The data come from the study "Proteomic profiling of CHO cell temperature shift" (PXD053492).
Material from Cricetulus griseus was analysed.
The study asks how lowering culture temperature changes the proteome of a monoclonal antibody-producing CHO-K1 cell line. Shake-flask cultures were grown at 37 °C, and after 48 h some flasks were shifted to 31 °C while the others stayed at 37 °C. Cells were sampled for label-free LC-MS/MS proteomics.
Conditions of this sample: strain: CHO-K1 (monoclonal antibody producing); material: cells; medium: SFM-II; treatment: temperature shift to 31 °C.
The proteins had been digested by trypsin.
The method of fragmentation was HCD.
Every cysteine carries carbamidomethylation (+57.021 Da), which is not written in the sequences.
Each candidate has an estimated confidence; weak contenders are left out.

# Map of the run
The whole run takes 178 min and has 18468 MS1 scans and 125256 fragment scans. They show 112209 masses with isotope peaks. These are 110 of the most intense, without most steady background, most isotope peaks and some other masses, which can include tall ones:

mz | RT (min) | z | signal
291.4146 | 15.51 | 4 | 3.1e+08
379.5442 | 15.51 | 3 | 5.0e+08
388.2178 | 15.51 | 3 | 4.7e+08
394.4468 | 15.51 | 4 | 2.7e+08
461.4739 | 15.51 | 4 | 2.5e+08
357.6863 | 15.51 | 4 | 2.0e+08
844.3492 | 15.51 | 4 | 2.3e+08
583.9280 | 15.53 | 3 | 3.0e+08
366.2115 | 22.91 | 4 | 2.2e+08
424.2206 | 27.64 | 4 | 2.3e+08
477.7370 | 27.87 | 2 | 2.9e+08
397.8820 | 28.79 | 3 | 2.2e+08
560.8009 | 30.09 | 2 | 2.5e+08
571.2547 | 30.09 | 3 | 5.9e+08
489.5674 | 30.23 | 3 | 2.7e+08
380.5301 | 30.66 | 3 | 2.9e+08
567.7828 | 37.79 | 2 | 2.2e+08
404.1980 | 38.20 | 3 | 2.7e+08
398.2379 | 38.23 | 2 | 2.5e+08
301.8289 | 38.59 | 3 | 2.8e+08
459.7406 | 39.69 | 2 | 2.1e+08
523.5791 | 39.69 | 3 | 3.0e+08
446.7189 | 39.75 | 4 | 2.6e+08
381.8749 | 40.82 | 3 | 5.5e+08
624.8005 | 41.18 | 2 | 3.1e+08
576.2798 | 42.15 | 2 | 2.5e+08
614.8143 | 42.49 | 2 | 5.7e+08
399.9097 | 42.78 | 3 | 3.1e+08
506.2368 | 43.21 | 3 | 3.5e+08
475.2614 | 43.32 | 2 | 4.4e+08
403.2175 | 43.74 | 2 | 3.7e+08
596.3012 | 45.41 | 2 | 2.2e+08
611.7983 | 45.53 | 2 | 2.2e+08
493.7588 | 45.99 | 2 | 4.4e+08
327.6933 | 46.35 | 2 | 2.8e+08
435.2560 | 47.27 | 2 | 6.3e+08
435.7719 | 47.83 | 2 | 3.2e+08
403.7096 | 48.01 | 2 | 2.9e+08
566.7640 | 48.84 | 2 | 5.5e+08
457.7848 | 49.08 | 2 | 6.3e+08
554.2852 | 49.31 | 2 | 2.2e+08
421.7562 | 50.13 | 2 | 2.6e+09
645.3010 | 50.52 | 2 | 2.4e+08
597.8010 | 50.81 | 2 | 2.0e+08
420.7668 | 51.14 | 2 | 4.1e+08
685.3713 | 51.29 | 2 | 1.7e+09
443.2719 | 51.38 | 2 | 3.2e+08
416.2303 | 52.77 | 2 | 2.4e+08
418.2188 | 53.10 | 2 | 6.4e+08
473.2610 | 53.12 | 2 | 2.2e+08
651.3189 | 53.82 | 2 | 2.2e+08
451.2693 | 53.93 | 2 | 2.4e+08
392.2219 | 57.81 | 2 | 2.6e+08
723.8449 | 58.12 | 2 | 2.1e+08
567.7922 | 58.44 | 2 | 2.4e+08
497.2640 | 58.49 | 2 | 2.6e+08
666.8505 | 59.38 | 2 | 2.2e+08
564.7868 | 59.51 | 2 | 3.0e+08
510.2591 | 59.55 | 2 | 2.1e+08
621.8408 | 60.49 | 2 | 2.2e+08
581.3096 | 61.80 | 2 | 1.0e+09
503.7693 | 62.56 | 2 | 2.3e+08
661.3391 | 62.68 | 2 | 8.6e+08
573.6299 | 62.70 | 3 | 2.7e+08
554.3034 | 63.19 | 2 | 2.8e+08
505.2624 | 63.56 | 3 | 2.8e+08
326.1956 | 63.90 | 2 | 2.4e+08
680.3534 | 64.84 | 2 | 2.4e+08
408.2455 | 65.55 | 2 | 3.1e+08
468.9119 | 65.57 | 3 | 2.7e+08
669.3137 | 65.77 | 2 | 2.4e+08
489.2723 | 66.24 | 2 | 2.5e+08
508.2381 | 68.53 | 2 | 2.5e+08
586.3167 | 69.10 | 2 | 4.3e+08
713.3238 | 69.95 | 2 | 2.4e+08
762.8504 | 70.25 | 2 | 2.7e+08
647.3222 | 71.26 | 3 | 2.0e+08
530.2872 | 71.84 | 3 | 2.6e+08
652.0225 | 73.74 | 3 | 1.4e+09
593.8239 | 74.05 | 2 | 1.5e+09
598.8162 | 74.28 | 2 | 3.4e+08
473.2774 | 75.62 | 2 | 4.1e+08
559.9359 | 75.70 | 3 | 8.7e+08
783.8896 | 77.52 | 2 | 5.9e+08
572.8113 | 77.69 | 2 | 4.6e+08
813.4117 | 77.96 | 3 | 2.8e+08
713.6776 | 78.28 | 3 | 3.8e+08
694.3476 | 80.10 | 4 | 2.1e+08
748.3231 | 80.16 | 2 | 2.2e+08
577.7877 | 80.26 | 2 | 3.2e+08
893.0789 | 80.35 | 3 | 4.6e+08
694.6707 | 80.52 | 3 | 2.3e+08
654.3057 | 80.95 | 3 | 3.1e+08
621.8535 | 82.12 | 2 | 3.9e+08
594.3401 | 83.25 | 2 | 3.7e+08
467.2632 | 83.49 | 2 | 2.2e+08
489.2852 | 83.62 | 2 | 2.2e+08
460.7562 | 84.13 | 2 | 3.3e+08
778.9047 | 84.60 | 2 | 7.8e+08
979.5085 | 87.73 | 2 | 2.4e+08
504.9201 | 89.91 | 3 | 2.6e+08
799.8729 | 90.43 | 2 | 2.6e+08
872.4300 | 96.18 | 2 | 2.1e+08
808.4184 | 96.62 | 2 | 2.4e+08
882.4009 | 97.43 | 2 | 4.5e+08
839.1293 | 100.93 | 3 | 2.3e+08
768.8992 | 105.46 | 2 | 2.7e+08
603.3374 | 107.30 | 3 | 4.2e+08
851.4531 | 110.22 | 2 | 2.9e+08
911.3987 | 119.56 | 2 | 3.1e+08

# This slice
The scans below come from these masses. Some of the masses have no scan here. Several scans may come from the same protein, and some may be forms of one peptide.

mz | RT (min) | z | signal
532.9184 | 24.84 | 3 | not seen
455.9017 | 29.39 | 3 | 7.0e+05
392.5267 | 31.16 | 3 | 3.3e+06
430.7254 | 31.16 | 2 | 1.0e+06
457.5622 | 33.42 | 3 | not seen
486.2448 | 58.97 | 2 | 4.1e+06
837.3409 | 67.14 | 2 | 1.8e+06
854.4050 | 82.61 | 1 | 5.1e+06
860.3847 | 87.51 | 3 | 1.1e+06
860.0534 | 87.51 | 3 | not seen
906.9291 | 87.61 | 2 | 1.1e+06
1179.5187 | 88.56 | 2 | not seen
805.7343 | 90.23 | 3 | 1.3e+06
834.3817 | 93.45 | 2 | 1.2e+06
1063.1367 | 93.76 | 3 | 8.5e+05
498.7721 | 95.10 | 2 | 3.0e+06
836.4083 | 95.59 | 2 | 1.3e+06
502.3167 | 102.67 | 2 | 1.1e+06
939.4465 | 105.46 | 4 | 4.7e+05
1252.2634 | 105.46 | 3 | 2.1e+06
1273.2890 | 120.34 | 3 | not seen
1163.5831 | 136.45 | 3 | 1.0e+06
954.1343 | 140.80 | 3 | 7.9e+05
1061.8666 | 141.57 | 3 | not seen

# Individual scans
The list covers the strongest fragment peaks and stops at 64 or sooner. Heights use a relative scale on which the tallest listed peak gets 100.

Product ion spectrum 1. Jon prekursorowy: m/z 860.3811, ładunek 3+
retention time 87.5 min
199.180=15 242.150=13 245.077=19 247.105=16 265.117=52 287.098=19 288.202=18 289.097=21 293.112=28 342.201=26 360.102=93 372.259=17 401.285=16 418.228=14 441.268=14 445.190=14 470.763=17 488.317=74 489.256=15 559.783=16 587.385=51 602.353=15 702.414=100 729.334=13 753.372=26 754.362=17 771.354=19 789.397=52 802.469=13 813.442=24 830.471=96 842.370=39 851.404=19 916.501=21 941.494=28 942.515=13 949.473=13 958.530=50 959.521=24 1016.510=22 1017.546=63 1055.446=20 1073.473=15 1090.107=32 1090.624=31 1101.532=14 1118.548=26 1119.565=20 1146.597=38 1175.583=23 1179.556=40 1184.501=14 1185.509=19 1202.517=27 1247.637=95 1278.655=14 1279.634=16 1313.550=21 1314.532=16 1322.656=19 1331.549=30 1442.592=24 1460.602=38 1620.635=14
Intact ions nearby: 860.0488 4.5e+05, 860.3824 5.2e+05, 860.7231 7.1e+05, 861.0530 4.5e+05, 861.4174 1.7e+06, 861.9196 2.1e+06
Top candidate: EYLQTHWDEEECQQDVSLLR as its M+1 isotope (prob. 90%)
Annotated peaks: 242.150 -> internal LQ, 245.077 -> internal DE, 265.117 -> a(2), 288.202 -> y(2), 289.097 -> internal CQ, 293.112 -> b(2), 401.285 -> y(3), 470.763 -> y(8)-H2O++, 488.317 -> y(4), 559.783 -> y(9)++, 587.385 -> y(5), 702.414 -> y(6), 813.442 -> y(7)-NH3, 830.471 -> y(7), 941.494 -> y(8)-NH3, 958.530 -> y(8), 1055.446 -> b(8)-H2O, 1073.473 -> b(8), 1101.532 -> y(9)-NH3, 1118.548 -> y(9), 1184.501 -> b(9)-H2O, 1185.509 -> b(9)-H2O iso1, 1202.517 -> b(9), 1313.550 -> b(10)-H2O, 1314.532 -> b(10)-NH3, 1331.549 -> b(10), 1442.592 -> b(11)-H2O, 1460.602 -> b(11), 1620.635 -> b(12)

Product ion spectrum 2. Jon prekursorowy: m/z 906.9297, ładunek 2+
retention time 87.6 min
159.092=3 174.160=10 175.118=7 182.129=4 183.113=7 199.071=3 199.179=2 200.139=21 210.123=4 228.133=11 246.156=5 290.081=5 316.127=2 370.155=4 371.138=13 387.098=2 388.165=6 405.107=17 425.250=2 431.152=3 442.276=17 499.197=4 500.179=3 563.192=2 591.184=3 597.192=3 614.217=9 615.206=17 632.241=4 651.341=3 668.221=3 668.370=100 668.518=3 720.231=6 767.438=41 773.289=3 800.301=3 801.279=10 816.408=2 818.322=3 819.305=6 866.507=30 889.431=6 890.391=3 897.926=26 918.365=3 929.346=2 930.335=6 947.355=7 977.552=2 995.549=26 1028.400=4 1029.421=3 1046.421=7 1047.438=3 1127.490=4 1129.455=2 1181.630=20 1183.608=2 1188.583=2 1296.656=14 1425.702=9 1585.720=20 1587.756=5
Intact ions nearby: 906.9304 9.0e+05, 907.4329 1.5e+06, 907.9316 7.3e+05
Top candidate: QVCEDWEVVPEPVAR (prob. 99%)
Annotated peaks: 159.092 -> imm(W), 175.118 -> y(1), 200.139 -> a(2), 210.123 -> b(2)-H2O, 228.133 -> b(2), 246.156 -> y(2), 290.081 -> internal CE, 316.127 -> internal WE, 370.155 -> b(3)-H2O, 371.138 -> b(3)-NH3, 387.098 -> internal CED-H2O, 388.165 -> b(3), 405.107 -> internal CED, 425.250 -> y(4)-NH3, 442.276 -> y(4), 499.197 -> b(4)-H2O, 500.179 -> b(4)-NH3, 591.184 -> internal CEDW, 614.217 -> b(5)-H2O, 615.206 -> b(5)-NH3, 632.241 -> b(5), 651.341 -> y(6)-NH3, 668.370 -> y(6), 767.438 -> y(7), 800.301 -> b(6)-H2O, 801.279 -> b(6)-NH3, 818.322 -> b(6), 866.507 -> y(8), 897.926 -> parent-H2O++, 929.346 -> b(7)-H2O, 930.335 -> b(7)-NH3, 947.355 -> b(7), 977.552 -> y(9)-H2O, 995.549 -> y(9), 1028.400 -> b(8)-H2O, 1046.421 -> b(8), 1127.490 -> b(9)-H2O, 1181.630 -> y(10), 1296.656 -> y(11), 1425.702 -> y(12), 1585.720 -> y(13)

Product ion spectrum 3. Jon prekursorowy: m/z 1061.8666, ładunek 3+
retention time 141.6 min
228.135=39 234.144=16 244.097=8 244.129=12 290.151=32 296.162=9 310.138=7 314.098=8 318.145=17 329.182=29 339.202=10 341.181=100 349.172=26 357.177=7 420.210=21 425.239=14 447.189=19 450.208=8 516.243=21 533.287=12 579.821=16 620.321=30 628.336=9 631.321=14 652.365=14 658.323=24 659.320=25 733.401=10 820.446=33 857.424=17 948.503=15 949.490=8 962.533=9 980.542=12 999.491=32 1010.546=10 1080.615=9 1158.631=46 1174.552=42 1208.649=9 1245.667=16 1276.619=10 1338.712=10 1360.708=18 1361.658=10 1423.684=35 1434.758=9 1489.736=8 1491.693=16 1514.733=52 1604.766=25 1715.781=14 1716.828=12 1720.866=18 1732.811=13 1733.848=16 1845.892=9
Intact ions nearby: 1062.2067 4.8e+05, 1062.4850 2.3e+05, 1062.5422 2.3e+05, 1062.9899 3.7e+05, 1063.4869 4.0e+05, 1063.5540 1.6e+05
Top candidate: NLTPVLDNLVQMIQDEDSPLQSLSLADSK (prob. 99%)
Annotated peaks: 228.135 -> b(2), 234.144 -> y(2), 329.182 -> b(3), 339.202 -> internal PLQ, 349.172 -> y(3), 357.177 -> internal IQD, 420.210 -> y(4), 425.239 -> internal PVLD, 533.287 -> y(5), 579.821 -> y(11)++, 620.321 -> y(6), 652.365 -> internal PVLDNL, 733.401 -> y(7), 820.446 -> y(8), 948.503 -> y(9), 962.533 -> b(9)-H2O, 980.542 -> b(9), 1158.631 -> y(11), 1245.667 -> y(12), 1338.712 -> b(12), 1360.708 -> y(13), 1434.758 -> b(13)-NH3, 1489.736 -> y(14), 1604.766 -> y(15), 1715.781 -> y(16)-NH3, 1732.811 -> y(16), 1845.892 -> y(17)

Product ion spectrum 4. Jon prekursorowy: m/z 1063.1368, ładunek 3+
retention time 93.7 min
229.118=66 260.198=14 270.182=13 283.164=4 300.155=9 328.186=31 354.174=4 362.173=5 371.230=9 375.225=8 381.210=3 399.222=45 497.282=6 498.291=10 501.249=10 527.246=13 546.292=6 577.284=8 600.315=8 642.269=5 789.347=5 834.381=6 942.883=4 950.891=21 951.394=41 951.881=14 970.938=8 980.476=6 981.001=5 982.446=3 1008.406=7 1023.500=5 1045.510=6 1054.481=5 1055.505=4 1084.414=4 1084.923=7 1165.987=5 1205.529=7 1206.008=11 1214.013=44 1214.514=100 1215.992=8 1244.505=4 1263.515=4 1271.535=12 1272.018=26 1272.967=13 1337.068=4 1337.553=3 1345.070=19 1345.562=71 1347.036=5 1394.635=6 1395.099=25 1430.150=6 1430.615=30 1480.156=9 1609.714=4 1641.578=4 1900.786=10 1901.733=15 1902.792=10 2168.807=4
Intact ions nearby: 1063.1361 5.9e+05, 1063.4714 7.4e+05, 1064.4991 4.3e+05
Top candidate: VEVAVFDPN[Deamidated]SLDPNRCESCYGAESDDIK (prob. 80%)
Annotated peaks: 229.118 -> b(2), 260.198 -> y(2), 270.182 -> internal VAV, 300.155 -> internal EVA, 328.186 -> b(3), 362.173 -> internal VFD, 371.230 -> a(4), 375.225 -> y(3), 381.210 -> b(4)-H2O, 399.222 -> b(4), 498.291 -> b(5), 577.284 -> y(5), 834.381 -> y(8), 950.891 -> y(16)++, 951.394 -> y(16)++ iso1, 1008.406 -> y(17)++, 1165.987 -> y(20)++, 1206.008 -> b(21)++, 1214.514 -> y(21)++, 1244.505 -> y(11), 1263.515 -> y(22)-NH3++, 1272.018 -> y(22)++, 1345.562 -> y(23)++, 1395.099 -> y(24)++, 1430.615 -> y(25)++, 1480.156 -> y(26)++, 1900.786 -> y(16)

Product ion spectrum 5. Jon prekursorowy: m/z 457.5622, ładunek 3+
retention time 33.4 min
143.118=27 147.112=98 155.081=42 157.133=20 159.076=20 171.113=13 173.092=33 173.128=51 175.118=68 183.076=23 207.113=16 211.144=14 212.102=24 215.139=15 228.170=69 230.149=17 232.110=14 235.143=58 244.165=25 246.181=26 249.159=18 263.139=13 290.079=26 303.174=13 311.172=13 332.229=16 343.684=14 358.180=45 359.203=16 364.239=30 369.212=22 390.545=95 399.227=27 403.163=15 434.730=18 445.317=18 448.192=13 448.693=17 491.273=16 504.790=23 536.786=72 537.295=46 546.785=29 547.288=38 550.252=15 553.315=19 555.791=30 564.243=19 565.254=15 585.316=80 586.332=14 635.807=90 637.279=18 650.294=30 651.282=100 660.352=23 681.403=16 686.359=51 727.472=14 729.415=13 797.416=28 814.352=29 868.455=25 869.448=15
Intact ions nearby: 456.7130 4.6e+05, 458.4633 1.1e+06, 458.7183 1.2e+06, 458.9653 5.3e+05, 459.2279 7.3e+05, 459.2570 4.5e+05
Top candidate: VCEIAHESPTVK as its M+1 isotope (prob. 99%)
Annotated peaks: 147.112 -> y(1), 228.170 -> y(2)-H2O, 232.110 -> a(2), 246.181 -> y(2), 403.163 -> internal CEI, 434.730 -> y(8)++, 491.273 -> y(9)++, 546.785 -> y(10)-H2O++, 547.288 -> y(10)-NH3++, 555.791 -> y(10)++, 635.807 -> y(11)++, 660.352 -> y(6), 797.416 -> y(7), 868.455 -> y(8)

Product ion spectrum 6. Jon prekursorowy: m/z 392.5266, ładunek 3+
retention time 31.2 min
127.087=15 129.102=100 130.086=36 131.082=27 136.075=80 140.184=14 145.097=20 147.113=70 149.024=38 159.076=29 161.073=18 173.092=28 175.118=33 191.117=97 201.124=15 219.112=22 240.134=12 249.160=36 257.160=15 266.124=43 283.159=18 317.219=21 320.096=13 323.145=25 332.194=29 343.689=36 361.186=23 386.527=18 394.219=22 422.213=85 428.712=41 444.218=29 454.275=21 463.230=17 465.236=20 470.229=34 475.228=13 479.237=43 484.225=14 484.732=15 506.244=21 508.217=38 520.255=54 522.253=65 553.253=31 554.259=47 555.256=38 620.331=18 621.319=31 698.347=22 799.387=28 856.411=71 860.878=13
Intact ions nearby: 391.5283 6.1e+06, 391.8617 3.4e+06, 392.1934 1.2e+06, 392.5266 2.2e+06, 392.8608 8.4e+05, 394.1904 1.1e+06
Top candidate: FATGTDEHGLK (prob. 99%)
Annotated peaks: 129.102 -> y(1)-H2O, 130.086 -> y(1)-NH3, 147.113 -> y(1), 191.117 -> a(2), 219.112 -> b(2), 283.159 -> y(5)-H2O++, 317.219 -> y(3), 386.527 -> parent-H2O+++, 428.712 -> y(8)++, 454.275 -> y(4), 470.229 -> y(9)-H2O++, 479.237 -> y(9)++, 506.244 -> y(10)-NH3++, 698.347 -> y(6), 799.387 -> y(7), 856.411 -> y(8)

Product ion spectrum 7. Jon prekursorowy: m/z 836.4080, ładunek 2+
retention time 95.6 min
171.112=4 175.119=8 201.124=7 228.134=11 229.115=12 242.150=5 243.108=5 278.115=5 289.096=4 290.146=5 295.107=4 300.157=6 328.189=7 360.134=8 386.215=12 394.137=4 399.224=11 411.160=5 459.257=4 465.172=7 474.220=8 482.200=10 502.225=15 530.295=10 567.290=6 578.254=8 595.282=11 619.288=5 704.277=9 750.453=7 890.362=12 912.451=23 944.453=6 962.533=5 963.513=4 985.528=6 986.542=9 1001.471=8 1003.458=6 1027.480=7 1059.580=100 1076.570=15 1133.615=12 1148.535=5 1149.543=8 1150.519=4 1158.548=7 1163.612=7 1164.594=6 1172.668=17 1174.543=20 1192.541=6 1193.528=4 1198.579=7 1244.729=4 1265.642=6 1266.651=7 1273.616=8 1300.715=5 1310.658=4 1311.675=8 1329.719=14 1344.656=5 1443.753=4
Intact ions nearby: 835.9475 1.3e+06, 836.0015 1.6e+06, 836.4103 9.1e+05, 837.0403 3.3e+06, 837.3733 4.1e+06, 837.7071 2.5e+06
Top candidate: VEVAVFDPNSLDPNR (prob. 90%)
Annotated peaks: 175.119 -> y(1), 201.124 -> a(2), 229.115 -> b(2), 300.157 -> internal EVA, 328.189 -> b(3), 386.215 -> y(3), 399.224 -> b(4), 912.451 -> y(8), 1027.480 -> y(9), 1174.543 -> y(10), 1273.616 -> y(11), 1344.656 -> y(12)
Probable co-eluting peptide: AANNGALPPDLSYIVR, 2+, precursor 835.94. Ions: 750.453 -> y(6), 962.533 -> y(8), 1059.580 -> y(9), 1172.668 -> y(10)

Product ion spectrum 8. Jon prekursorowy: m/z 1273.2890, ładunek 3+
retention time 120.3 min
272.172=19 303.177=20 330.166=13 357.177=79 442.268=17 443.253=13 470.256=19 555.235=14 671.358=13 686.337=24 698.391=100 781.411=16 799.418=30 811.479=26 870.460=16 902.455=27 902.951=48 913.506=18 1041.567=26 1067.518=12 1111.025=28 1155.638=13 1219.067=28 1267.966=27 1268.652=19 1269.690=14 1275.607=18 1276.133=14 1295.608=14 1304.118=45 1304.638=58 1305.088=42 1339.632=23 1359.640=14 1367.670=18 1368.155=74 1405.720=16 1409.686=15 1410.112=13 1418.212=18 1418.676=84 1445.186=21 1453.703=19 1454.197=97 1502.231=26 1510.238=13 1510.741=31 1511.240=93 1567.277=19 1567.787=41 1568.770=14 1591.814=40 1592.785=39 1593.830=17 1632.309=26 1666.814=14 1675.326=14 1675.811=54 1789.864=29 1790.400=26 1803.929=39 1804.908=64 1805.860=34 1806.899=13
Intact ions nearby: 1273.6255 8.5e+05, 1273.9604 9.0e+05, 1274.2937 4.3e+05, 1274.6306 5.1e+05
Top candidate: LQDISELLATGAGLSESEAEPDGEHNITELPQAVAGR (prob. 90%)
Annotated peaks: 303.177 -> y(3), 330.166 -> internal ISE, 357.177 -> b(3), 442.268 -> a(4), 443.253 -> internal ISEL, 470.256 -> b(4), 686.337 -> b(6), 698.391 -> y(7), 781.411 -> b(7)-H2O, 799.418 -> b(7), 811.479 -> y(8), 902.455 -> y(17)++, 902.951 -> y(17)++ iso1, 1041.567 -> y(10), 1269.690 -> b(13), 1275.607 -> b(25)++, 1367.670 -> y(27)++, 1409.686 -> y(28)-NH3++, 1445.186 -> y(29)-NH3++, 1453.703 -> y(29)++, 1510.238 -> y(30)++, 1510.741 -> y(30)++ iso1, 1511.240 -> y(30)++ iso2, 1591.814 -> y(15), 1803.929 -> y(17)

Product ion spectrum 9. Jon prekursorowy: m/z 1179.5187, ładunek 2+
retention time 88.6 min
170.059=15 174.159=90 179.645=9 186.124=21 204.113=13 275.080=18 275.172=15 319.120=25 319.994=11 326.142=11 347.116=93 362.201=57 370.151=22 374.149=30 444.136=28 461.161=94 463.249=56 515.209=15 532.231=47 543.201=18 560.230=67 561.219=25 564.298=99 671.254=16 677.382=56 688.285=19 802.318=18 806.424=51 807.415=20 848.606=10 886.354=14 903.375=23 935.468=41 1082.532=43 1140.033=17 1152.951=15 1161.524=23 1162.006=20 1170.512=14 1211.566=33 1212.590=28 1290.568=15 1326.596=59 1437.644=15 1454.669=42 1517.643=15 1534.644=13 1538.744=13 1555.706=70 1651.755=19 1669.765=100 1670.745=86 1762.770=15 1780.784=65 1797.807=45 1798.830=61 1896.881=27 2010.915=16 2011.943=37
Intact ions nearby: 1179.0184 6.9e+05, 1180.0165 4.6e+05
Top candidate: WCNVQNTQDEFEELTTSQK as its M+1 isotope (prob. 99%)
Annotated peaks: 275.080 -> internal CN, 275.172 -> y(2), 319.120 -> a(2), 347.116 -> b(2), 362.201 -> y(3), 374.149 -> internal CNV, 444.136 -> b(3)-NH3, 461.161 -> b(3), 463.249 -> y(4), 532.231 -> a(4), 543.201 -> b(4)-NH3, 560.230 -> b(4), 564.298 -> y(5), 671.254 -> b(5)-NH3, 677.382 -> y(6), 688.285 -> b(5), 802.318 -> b(6), 806.424 -> y(7), 886.354 -> b(7)-NH3, 903.375 -> b(7), 935.468 -> y(8), 1082.532 -> y(9), 1170.512 -> parent-NH3++, 1211.566 -> y(10), 1326.596 -> y(11), 1437.644 -> y(12)-NH3, 1454.669 -> y(12), 1555.706 -> y(13), 1651.755 -> y(14)-H2O, 1669.765 -> y(14), 1780.784 -> y(15)-NH3, 1797.807 -> y(15), 1896.881 -> y(16), 2010.915 -> y(17)

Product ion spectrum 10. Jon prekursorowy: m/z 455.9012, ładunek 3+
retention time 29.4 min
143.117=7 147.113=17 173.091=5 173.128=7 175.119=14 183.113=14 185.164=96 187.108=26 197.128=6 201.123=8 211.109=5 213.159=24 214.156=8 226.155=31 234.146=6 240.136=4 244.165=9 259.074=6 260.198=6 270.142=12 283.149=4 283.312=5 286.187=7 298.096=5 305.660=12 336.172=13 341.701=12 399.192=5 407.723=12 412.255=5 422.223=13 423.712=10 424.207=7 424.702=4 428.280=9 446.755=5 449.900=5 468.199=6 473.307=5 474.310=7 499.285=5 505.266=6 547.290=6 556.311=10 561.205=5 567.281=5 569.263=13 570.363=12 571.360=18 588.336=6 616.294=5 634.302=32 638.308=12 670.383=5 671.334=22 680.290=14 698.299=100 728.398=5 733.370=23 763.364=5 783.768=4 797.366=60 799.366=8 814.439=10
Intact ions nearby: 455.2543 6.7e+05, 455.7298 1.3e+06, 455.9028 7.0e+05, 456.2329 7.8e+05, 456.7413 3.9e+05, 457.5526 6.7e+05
Top candidate: GIHCVAATGSPKPA (prob. 90%)
Annotated peaks: 143.117 -> a(2), 187.108 -> y(2), 270.142 -> y(6)-NH3++, 412.255 -> y(4), 449.900 -> parent-H2O+++, 468.199 -> b(4), 499.285 -> y(5), 556.311 -> y(6), 567.281 -> b(5), 638.308 -> b(6), 728.398 -> y(8)
Probable co-eluting peptide: IVEM[Oxidation]STSK, 2+, precursor 455.73. Ions: 147.113 -> y(1), 213.159 -> b(2), 234.146 -> y(2), 422.223 -> y(4), 569.263 -> y(5), 698.299 -> y(6), 797.366 -> y(7)

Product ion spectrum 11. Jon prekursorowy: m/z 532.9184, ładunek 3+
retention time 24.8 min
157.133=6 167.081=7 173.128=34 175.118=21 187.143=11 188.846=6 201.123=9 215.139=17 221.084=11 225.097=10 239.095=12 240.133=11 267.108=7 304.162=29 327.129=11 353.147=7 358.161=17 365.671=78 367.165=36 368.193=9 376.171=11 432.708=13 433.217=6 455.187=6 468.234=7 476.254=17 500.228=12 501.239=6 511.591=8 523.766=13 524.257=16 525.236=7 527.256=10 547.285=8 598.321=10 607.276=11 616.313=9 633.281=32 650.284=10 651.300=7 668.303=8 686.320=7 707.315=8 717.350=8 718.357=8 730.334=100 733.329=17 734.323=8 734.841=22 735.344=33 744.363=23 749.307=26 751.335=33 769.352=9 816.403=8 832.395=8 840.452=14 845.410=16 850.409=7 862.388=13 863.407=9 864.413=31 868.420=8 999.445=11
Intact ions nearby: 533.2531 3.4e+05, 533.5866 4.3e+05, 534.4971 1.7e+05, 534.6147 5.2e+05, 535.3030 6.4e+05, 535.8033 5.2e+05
Top candidate: KPADSVHITNDDER (prob. 90%)
Annotated peaks: 175.118 -> y(1), 304.162 -> y(2), 368.193 -> b(7)++, 500.228 -> y(8)++, 523.766 -> b(10)-NH3++, 527.256 -> parent-NH3+++, 598.321 -> b(6), 686.320 -> y(12)++, 718.357 -> b(7)-NH3, 734.841 -> y(13)++, 735.344 -> y(13)++ iso1, 749.307 -> y(6), 862.388 -> y(7), 999.445 -> y(8)

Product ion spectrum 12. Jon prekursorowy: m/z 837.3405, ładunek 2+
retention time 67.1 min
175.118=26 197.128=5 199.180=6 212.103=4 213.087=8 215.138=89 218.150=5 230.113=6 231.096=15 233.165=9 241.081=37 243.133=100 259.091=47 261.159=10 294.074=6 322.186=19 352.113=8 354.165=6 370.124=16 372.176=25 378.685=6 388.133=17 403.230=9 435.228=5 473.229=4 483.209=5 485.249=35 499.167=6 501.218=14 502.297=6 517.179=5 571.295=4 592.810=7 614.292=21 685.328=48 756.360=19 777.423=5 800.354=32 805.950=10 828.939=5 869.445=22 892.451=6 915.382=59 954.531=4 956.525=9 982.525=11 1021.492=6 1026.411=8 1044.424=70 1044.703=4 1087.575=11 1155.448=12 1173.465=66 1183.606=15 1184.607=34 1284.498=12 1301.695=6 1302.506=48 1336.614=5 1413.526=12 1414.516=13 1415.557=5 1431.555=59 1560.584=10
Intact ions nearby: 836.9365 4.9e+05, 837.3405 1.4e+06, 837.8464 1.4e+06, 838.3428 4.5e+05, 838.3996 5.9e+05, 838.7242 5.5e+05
Top candidate: LEEEEEDDAEYFR (prob. 99%)
Annotated peaks: 175.118 -> y(1), 215.138 -> a(2), 231.096 -> internal EE-CO, 241.081 -> internal EE-H2O, 243.133 -> b(2), 259.091 -> internal EE, 322.186 -> y(2), 354.165 -> b(3)-H2O, 370.124 -> internal EEE-H2O, 372.176 -> b(3), 388.133 -> internal EEE, 483.209 -> b(4)-H2O, 485.249 -> y(3), 501.218 -> b(4), 517.179 -> internal EEEE, 614.292 -> y(4), 685.328 -> y(5), 800.354 -> y(6), 915.382 -> y(7), 1026.411 -> y(8)-H2O, 1044.424 -> y(8), 1155.448 -> y(9)-H2O, 1173.465 -> y(9), 1284.498 -> y(10)-H2O, 1302.506 -> y(10), 1414.516 -> y(11)-NH3, 1431.555 -> y(11), 1560.584 -> y(12)

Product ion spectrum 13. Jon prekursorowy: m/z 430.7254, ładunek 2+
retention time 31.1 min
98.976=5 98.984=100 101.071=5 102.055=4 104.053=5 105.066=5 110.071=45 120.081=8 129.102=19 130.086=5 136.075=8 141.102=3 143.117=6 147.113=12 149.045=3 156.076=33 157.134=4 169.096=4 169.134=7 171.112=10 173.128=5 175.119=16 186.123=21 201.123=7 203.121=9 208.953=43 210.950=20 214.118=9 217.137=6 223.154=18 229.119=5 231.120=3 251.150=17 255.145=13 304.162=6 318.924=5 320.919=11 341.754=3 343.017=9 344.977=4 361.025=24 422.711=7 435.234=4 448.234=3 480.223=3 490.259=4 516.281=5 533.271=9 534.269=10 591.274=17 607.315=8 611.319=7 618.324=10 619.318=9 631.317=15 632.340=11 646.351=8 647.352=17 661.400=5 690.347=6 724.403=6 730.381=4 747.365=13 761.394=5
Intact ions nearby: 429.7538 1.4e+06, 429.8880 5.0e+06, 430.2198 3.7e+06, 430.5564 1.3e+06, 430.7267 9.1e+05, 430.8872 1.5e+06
Top candidate: LGVSAEER (prob. 90%)
Annotated peaks: 102.055 -> imm(E), 143.117 -> a(2), 171.112 -> b(2), 175.119 -> y(1), 304.162 -> y(2), 591.274 -> y(5), 690.347 -> y(6), 747.365 -> y(7)

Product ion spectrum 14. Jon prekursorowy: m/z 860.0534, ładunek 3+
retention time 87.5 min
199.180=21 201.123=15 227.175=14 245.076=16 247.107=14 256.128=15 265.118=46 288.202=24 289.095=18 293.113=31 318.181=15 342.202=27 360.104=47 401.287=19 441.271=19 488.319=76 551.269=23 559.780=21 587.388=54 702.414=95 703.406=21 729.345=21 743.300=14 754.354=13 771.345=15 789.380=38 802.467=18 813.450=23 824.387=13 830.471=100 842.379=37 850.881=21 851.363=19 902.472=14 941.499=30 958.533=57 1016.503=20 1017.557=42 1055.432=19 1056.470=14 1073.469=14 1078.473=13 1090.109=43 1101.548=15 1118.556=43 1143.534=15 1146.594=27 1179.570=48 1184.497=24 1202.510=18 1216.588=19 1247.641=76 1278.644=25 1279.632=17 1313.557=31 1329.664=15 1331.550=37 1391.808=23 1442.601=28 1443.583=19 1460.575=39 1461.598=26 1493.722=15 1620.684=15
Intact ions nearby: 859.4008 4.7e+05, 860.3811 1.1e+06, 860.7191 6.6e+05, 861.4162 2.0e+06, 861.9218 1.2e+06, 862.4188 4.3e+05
Top candidate: EYLQTHWDEEECQQDVSLLR (prob. 99%)
Annotated peaks: 199.180 -> internal LL-CO, 201.123 -> internal SL, 227.175 -> internal LL, 245.076 -> internal DE, 265.118 -> a(2), 288.202 -> y(2), 289.095 -> internal CQ, 293.113 -> b(2), 401.287 -> y(3), 488.319 -> y(4), 551.269 -> y(9)-NH3++, 559.780 -> y(9)++, 587.388 -> y(5), 702.414 -> y(6), 754.354 -> b(6)-H2O, 813.450 -> y(7)-NH3, 830.471 -> y(7), 941.499 -> y(8)-NH3, 958.533 -> y(8), 1073.469 -> b(8), 1078.473 -> y(17)-NH3++, 1118.556 -> y(9), 1143.534 -> y(18)++, 1184.497 -> b(9)-H2O, 1202.510 -> b(9), 1331.550 -> b(10), 1443.583 -> b(11)-NH3

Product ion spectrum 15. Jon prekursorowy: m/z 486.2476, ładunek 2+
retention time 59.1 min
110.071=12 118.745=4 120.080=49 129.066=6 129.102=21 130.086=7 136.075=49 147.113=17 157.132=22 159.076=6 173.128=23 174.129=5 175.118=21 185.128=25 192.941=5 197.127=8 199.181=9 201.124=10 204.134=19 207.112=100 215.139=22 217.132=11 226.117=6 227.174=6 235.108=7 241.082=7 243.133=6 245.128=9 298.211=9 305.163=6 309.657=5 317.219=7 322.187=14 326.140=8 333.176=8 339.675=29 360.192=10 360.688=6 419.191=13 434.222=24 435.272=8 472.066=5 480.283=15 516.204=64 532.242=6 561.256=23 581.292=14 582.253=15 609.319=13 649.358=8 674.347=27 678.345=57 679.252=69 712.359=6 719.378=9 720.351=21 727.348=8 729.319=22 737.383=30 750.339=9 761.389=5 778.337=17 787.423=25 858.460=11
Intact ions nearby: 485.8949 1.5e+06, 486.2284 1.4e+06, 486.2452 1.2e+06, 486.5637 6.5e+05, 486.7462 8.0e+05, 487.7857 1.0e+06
Top candidate: SFQEYLGK (prob. 90%)
Annotated peaks: 120.080 -> imm(F), 129.102 -> y(1)-H2O, 130.086 -> y(1)-NH3, 136.075 -> imm(Y), 147.113 -> y(1), 204.134 -> y(2), 207.112 -> a(2), 235.108 -> b(2), 305.163 -> y(5)++, 317.219 -> y(3), 360.192 -> y(6)-H2O++, 434.222 -> y(7)-NH3++, 480.283 -> y(4), 609.319 -> y(5), 719.378 -> y(6)-H2O, 720.351 -> y(6)-NH3, 737.383 -> y(6), 750.339 -> b(6)-H2O

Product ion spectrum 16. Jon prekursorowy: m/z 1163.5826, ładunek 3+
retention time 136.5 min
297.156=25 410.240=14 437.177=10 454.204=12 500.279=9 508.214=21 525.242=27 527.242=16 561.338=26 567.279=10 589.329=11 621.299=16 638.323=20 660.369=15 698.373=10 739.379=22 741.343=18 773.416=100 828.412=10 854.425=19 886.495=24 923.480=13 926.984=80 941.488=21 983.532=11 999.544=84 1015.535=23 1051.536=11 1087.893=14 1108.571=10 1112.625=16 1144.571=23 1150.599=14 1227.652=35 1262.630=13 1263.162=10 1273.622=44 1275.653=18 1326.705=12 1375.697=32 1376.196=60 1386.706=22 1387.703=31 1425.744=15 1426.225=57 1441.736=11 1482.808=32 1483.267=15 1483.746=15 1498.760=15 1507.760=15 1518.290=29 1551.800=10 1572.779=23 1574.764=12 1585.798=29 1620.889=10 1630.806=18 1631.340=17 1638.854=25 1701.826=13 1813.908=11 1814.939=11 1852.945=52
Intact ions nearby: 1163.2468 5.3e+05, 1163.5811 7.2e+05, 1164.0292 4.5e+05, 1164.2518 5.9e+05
Top candidate: NNPQAITPEPFHQTVLQ[Deamidated]WLEEELPDLSVSR (prob. 90%); alternatively NNPQAITPEPFHQ[Deamidated]TVLQWLEEELPDLSVSR (prob. 10%)
The fragments leave the site open.
Annotated peaks for the first candidate: 297.156 -> internal PQA, 410.240 -> internal PQAI, 437.177 -> b(4)-NH3, 454.204 -> b(4), 508.214 -> b(5)-NH3, 525.242 -> b(5), 561.338 -> y(5), 621.299 -> b(6)-NH3, 638.323 -> b(6), 739.379 -> b(7), 773.416 -> y(7), 886.495 -> y(8), 1015.535 -> y(9), 1108.571 -> b(19)++, 1144.571 -> y(10), 1262.630 -> y(21)++, 1273.622 -> y(11), 1375.697 -> y(23)++, 1376.196 -> y(23)++ iso1, 1386.706 -> y(12), 1387.703 -> y(12) iso1, 1426.225 -> y(24)++, 1518.290 -> y(26)++, 1572.779 -> y(13), 1630.806 -> y(28)++, 1701.826 -> y(14), 1814.939 -> y(15)

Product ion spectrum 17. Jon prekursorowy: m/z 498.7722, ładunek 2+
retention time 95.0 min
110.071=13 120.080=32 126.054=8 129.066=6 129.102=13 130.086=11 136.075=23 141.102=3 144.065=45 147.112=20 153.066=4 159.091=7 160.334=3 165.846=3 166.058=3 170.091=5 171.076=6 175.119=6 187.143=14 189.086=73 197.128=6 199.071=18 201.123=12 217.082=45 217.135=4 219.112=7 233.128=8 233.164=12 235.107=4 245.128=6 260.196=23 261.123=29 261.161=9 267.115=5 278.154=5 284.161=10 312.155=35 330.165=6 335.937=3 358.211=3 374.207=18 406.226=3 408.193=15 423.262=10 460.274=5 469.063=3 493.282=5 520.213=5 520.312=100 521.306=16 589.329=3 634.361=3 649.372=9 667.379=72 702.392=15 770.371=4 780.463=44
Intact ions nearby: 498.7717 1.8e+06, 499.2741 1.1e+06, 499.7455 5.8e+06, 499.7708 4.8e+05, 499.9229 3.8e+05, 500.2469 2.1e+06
Top candidate: DTLFPYIK (prob. 99%)
Annotated peaks: 120.080 -> imm(F), 129.102 -> y(1)-H2O, 130.086 -> y(1)-NH3, 136.075 -> imm(Y), 147.112 -> y(1), 189.086 -> a(2), 199.071 -> b(2)-H2O, 217.082 -> b(2), 217.135 -> internal FP-CO, 233.128 -> internal PY-CO, 233.164 -> internal LF-CO, 245.128 -> internal FP, 260.196 -> y(2), 261.123 -> internal PY, 261.161 -> internal LF, 312.155 -> b(3)-H2O, 330.165 -> b(3), 358.211 -> internal LFP, 374.207 -> internal PYI, 408.193 -> internal FPY, 423.262 -> y(3), 520.312 -> y(4), 667.379 -> y(5), 780.463 -> y(6)

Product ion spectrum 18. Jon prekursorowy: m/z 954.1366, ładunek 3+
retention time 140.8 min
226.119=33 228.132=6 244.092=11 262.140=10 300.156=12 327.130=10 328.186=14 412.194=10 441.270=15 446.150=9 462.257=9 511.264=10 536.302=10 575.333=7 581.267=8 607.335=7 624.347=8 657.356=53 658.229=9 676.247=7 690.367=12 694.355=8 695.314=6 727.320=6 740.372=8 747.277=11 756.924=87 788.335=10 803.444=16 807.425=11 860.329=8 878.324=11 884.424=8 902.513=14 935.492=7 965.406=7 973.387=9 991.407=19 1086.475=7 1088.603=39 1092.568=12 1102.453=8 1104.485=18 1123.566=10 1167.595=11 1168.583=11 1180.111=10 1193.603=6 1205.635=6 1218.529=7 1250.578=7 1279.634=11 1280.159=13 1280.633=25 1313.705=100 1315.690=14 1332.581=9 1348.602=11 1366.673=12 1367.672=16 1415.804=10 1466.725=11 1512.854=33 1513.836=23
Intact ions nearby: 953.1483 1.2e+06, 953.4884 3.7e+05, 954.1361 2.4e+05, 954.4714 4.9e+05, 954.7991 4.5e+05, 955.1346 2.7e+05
Top candidate: DSGGETEAMLLNETVPQWVIDITVDK (prob. 99%)
Annotated peaks: 226.119 -> internal PQ, 228.132 -> internal LN, 244.092 -> internal NE, 262.140 -> y(2), 328.186 -> internal VID, 412.194 -> internal PQW, 441.270 -> internal VIDI, 446.150 -> b(5), 462.257 -> y(4), 511.264 -> internal VPQW, 575.333 -> y(5), 624.347 -> internal PQWVI, 657.356 -> y(11)++, 658.229 -> b(7)-H2O, 676.247 -> b(7), 690.367 -> y(6), 747.277 -> b(8), 803.444 -> y(7), 878.324 -> b(9), 902.513 -> y(8), 935.492 -> y(16)++, 973.387 -> b(10)-H2O, 991.407 -> b(10), 1086.475 -> b(11)-H2O, 1088.603 -> y(9), 1104.485 -> b(11), 1218.529 -> b(12), 1313.705 -> y(11), 1513.836 -> y(13)

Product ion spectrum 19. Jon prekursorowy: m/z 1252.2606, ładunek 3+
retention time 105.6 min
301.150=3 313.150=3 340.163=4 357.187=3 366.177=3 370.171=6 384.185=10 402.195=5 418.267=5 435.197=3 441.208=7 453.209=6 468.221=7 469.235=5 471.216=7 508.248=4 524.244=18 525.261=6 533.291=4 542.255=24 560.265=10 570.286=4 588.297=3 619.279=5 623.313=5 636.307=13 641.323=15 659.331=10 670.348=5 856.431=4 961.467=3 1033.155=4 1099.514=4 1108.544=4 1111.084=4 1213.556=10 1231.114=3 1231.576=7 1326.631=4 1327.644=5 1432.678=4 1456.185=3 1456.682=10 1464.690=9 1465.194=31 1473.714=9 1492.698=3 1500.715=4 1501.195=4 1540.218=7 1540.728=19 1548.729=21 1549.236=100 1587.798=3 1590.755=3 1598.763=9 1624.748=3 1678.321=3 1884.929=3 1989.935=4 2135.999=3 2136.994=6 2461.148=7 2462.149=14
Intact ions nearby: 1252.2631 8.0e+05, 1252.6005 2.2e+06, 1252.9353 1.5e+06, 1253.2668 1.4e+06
Top candidate: SAAATSAVPAPNQQPEVFCNQIFINNEWHDAISK (prob. 90%)
Annotated peaks: 301.150 -> b(4), 340.163 -> internal PNQ, 384.185 -> b(5)-H2O, 402.195 -> b(5), 418.267 -> y(4), 468.221 -> internal PNQQ, 471.216 -> b(6)-H2O, 508.248 -> internal PAPNQ, 533.291 -> y(5), 542.255 -> b(7)-H2O, 560.265 -> b(7), 636.307 -> internal PAPNQQ, 641.323 -> b(8)-H2O, 659.331 -> b(8), 670.348 -> y(6), 856.431 -> y(7), 1099.514 -> y(9), 1213.556 -> y(10), 1326.631 -> y(11), 1327.644 -> y(11) iso1, 1456.185 -> y(24)-NH3++, 1456.682 -> y(12)-NH3, 1464.690 -> y(24)++, 1473.714 -> y(12), 1540.218 -> y(26)-NH3++, 1540.728 -> y(26)-NH3++ iso1, 1548.729 -> y(26)++, 2135.999 -> y(17), 2136.994 -> y(17) iso1, 2461.148 -> y(20), 2462.149 -> y(20) iso1

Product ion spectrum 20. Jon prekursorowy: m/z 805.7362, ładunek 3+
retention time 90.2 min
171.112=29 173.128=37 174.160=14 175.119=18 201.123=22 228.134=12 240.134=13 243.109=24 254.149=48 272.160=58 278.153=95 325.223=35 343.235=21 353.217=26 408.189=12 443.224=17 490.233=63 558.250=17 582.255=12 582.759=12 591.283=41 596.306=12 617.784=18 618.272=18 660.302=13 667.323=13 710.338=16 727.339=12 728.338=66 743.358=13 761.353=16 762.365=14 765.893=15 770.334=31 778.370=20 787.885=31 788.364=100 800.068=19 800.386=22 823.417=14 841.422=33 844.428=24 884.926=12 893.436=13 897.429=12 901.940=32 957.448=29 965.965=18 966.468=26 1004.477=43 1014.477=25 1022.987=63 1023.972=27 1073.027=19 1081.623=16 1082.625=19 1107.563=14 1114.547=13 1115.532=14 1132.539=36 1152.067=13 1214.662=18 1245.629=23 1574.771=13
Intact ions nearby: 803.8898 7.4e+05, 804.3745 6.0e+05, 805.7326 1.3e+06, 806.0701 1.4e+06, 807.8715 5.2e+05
Top candidate: LGTVNQDLSNQLQYLHTPDMK (prob. 99%)
Annotated peaks: 171.112 -> b(2), 173.128 -> internal TV-CO, 201.123 -> internal TV, 243.109 -> internal NQ, 254.149 -> b(3)-H2O, 272.160 -> b(3), 278.153 -> y(2), 353.217 -> b(4)-H2O, 443.224 -> internal TVNQ, 490.233 -> y(4), 591.283 -> y(5), 596.306 -> b(6)-NH3, 710.338 -> b(7)-H2O, 728.338 -> y(6), 787.885 -> y(13)++, 800.068 -> parent-NH3+++, 823.417 -> b(8)-H2O, 841.422 -> y(7), 844.428 -> y(14)++, 893.436 -> y(15)-NH3++, 901.940 -> y(15)++, 957.448 -> y(16)-NH3++, 965.965 -> y(16)++, 966.468 -> y(16)++ iso1, 1004.477 -> y(8), 1014.477 -> y(17)-NH3++, 1022.987 -> y(17)++, 1114.547 -> y(9)-H2O, 1115.532 -> y(9)-NH3, 1132.539 -> y(9), 1245.629 -> y(10), 1574.771 -> b(14)

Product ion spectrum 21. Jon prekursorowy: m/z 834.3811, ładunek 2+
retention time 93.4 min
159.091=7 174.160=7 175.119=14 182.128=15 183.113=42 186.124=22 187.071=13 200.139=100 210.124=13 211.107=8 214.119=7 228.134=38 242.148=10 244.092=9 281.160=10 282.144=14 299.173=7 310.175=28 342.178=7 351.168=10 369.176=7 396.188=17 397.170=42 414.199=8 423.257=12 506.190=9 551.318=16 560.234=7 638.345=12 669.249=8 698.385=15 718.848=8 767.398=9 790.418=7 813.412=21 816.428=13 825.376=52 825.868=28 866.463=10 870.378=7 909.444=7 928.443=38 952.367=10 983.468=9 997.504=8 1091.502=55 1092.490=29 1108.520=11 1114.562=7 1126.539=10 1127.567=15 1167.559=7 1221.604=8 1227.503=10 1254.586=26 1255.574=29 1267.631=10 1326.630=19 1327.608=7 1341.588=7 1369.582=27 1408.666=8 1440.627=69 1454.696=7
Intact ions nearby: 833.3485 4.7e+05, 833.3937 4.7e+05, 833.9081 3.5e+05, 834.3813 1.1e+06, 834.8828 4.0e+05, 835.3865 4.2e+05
Top candidate: QVADYYDDFQIYK (prob. 99%)
Annotated peaks: 187.071 -> internal AD, 200.139 -> a(2), 210.124 -> b(2)-H2O, 211.107 -> b(2)-NH3, 228.134 -> b(2), 242.148 -> internal QI, 281.160 -> b(3)-H2O, 282.144 -> b(3)-NH3, 299.173 -> b(3), 310.175 -> y(2), 396.188 -> b(4)-H2O, 397.170 -> b(4)-NH3, 414.199 -> b(4), 423.257 -> y(3), 506.190 -> internal DDFQ, 551.318 -> y(4), 560.234 -> b(5)-NH3, 698.385 -> y(5), 813.412 -> y(6), 825.376 -> parent-H2O++, 825.868 -> parent-NH3++, 928.443 -> y(7), 952.367 -> b(8)-H2O, 1091.502 -> y(8), 1227.503 -> b(10)-H2O, 1254.586 -> y(9), 1369.582 -> y(10), 1440.627 -> y(11)

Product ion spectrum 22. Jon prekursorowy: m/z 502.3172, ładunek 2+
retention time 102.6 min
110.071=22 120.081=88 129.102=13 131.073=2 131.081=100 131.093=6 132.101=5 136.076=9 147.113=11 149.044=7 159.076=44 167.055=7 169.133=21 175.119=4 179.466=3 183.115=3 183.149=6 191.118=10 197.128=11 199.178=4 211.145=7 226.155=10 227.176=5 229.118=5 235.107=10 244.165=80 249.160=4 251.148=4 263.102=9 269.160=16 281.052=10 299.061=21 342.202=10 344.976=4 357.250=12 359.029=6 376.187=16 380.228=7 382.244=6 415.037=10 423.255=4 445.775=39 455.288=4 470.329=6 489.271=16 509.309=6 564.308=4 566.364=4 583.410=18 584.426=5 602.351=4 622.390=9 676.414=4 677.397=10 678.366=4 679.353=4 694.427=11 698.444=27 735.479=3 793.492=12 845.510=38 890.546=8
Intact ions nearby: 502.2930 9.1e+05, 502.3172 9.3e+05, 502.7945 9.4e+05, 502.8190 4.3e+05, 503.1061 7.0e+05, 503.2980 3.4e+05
Top candidate: IPVQALLHL (prob. 99%)
Annotated peaks: 110.071 -> imm(H), 132.101 -> y(1), 183.149 -> a(2), 211.145 -> b(2), 251.148 -> y(2)-H2O, 269.160 -> y(2), 382.244 -> y(3), 445.775 -> y(8)++, 509.309 -> b(5), 566.364 -> y(5), 622.390 -> b(6), 677.397 -> y(6)-NH3, 694.427 -> y(6), 735.479 -> b(7), 793.492 -> y(7), 890.546 -> y(8)

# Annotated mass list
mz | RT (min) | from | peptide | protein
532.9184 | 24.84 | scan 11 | KPADSVHITNDDER | Smchd1
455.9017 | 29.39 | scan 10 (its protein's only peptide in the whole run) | GIHCVAATGSPKPA | Nme6 (rests on one peptide)
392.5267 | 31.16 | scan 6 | FATGTDEHGLK | Mars2
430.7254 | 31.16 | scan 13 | LGVSAEER | Mars2
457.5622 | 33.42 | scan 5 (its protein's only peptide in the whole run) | VCEIAHESPTVK as its M+1 isotope | Oxidoreductase NAD-binding domain-containing protein 1 (A0A061IKQ7) (rests on one peptide)
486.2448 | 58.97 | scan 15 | SFQEYLGK | Gnl1
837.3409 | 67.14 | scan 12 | LEEEEEDDAEYFR | Peter pan homolog (A0A8C2M7D9)
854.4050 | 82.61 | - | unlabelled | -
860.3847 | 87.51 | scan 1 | EYLQTHWDEEECQQDVSLLR as its M+1 isotope | Enoph1
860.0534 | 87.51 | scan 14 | EYLQTHWDEEECQQDVSLLR | Enoph1
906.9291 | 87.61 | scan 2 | QVCEDWEVVPEPVAR | Dck
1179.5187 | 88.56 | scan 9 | WCNVQNTQDEFEELTTSQK as its M+1 isotope | Dck
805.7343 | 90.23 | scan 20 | LGTVNQDLSNQLQYLHTPDMK | Smchd1
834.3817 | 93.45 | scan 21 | QVADYYDDFQIYK | Mars2
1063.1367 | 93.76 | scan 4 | VEVAVFDPN[Deamidated]SLDPNRCESCYGAESDDIK (uncertain) | Ergic3, if the peptide is right
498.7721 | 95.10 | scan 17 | DTLFPYIK | Enoph1
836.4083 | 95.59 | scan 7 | VEVAVFDPNSLDPNR | Ergic3
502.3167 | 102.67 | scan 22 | IPVQALLHL | Gnl1
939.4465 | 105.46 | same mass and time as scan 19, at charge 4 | SAAATSAVPAPNQQPEVFCNQIFINNEWHDAISK | Aldh2
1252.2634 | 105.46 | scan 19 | SAAATSAVPAPNQQPEVFCNQIFINNEWHDAISK | Aldh2
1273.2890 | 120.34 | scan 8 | LQDISELLATGAGLSESEAEPDGEHNITELPQAVAGR | Peter pan homolog (A0A8C2M7D9)
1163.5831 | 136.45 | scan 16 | NNPQAITPEPFHQTVLQ[Deamidated]WLEEELPDLSVSR (site uncertain) | Mars2
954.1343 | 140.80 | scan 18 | DSGGETEAMLLNETVPQWVIDITVDK | WD repeat-containing protein 48 (A0A061I8X4)
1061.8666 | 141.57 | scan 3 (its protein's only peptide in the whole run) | NLTPVLDNLVQMIQDEDSPLQSLSLADSK | Leucine-rich repeat-containing protein 16A (G3HDV7) (rests on one peptide)

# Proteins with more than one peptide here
- Scans 1, 14 and 17: 2 peptides of Enolase-phosphatase E1 (Enoph1, G3I784). These scans cover residues 29-36 and 41-60 of its 260 residues.
- Scans 2 and 9: 2 peptides of Deoxycytidine kinase (Dck, G3I4C0). These scans cover residues 43-76 of its 260 residues.
- Scans 6, 13, 16 and 21: 4 peptides of Methionine--tRNA ligase, mitochondrial (Mars2, G3HL10). These scans cover residues 81-91, 221-250, 452-464 and 532-539 of its 586 residues.
- Scans 8 and 12: 2 peptides of Peter pan homolog (LOC100772531, A0A8C2M7D9). These scans cover residues 224-260 and 379-391 of its 469 residues.
- Scans 11 and 20: 2 peptides of Structural maintenance of chromosomes flexible hinge domain-containing protein 1 (Smchd1, A0A9J7F898). These scans cover residues 288-301 and 1916-1936 of its 2003 residues.
- Scans 15 and 22: 2 peptides of Guanine nucleotide-binding protein-like 1 (Gnl1, A0A8C2LI75). These scans cover residues 151-158 and 451-459 of its 608 residues.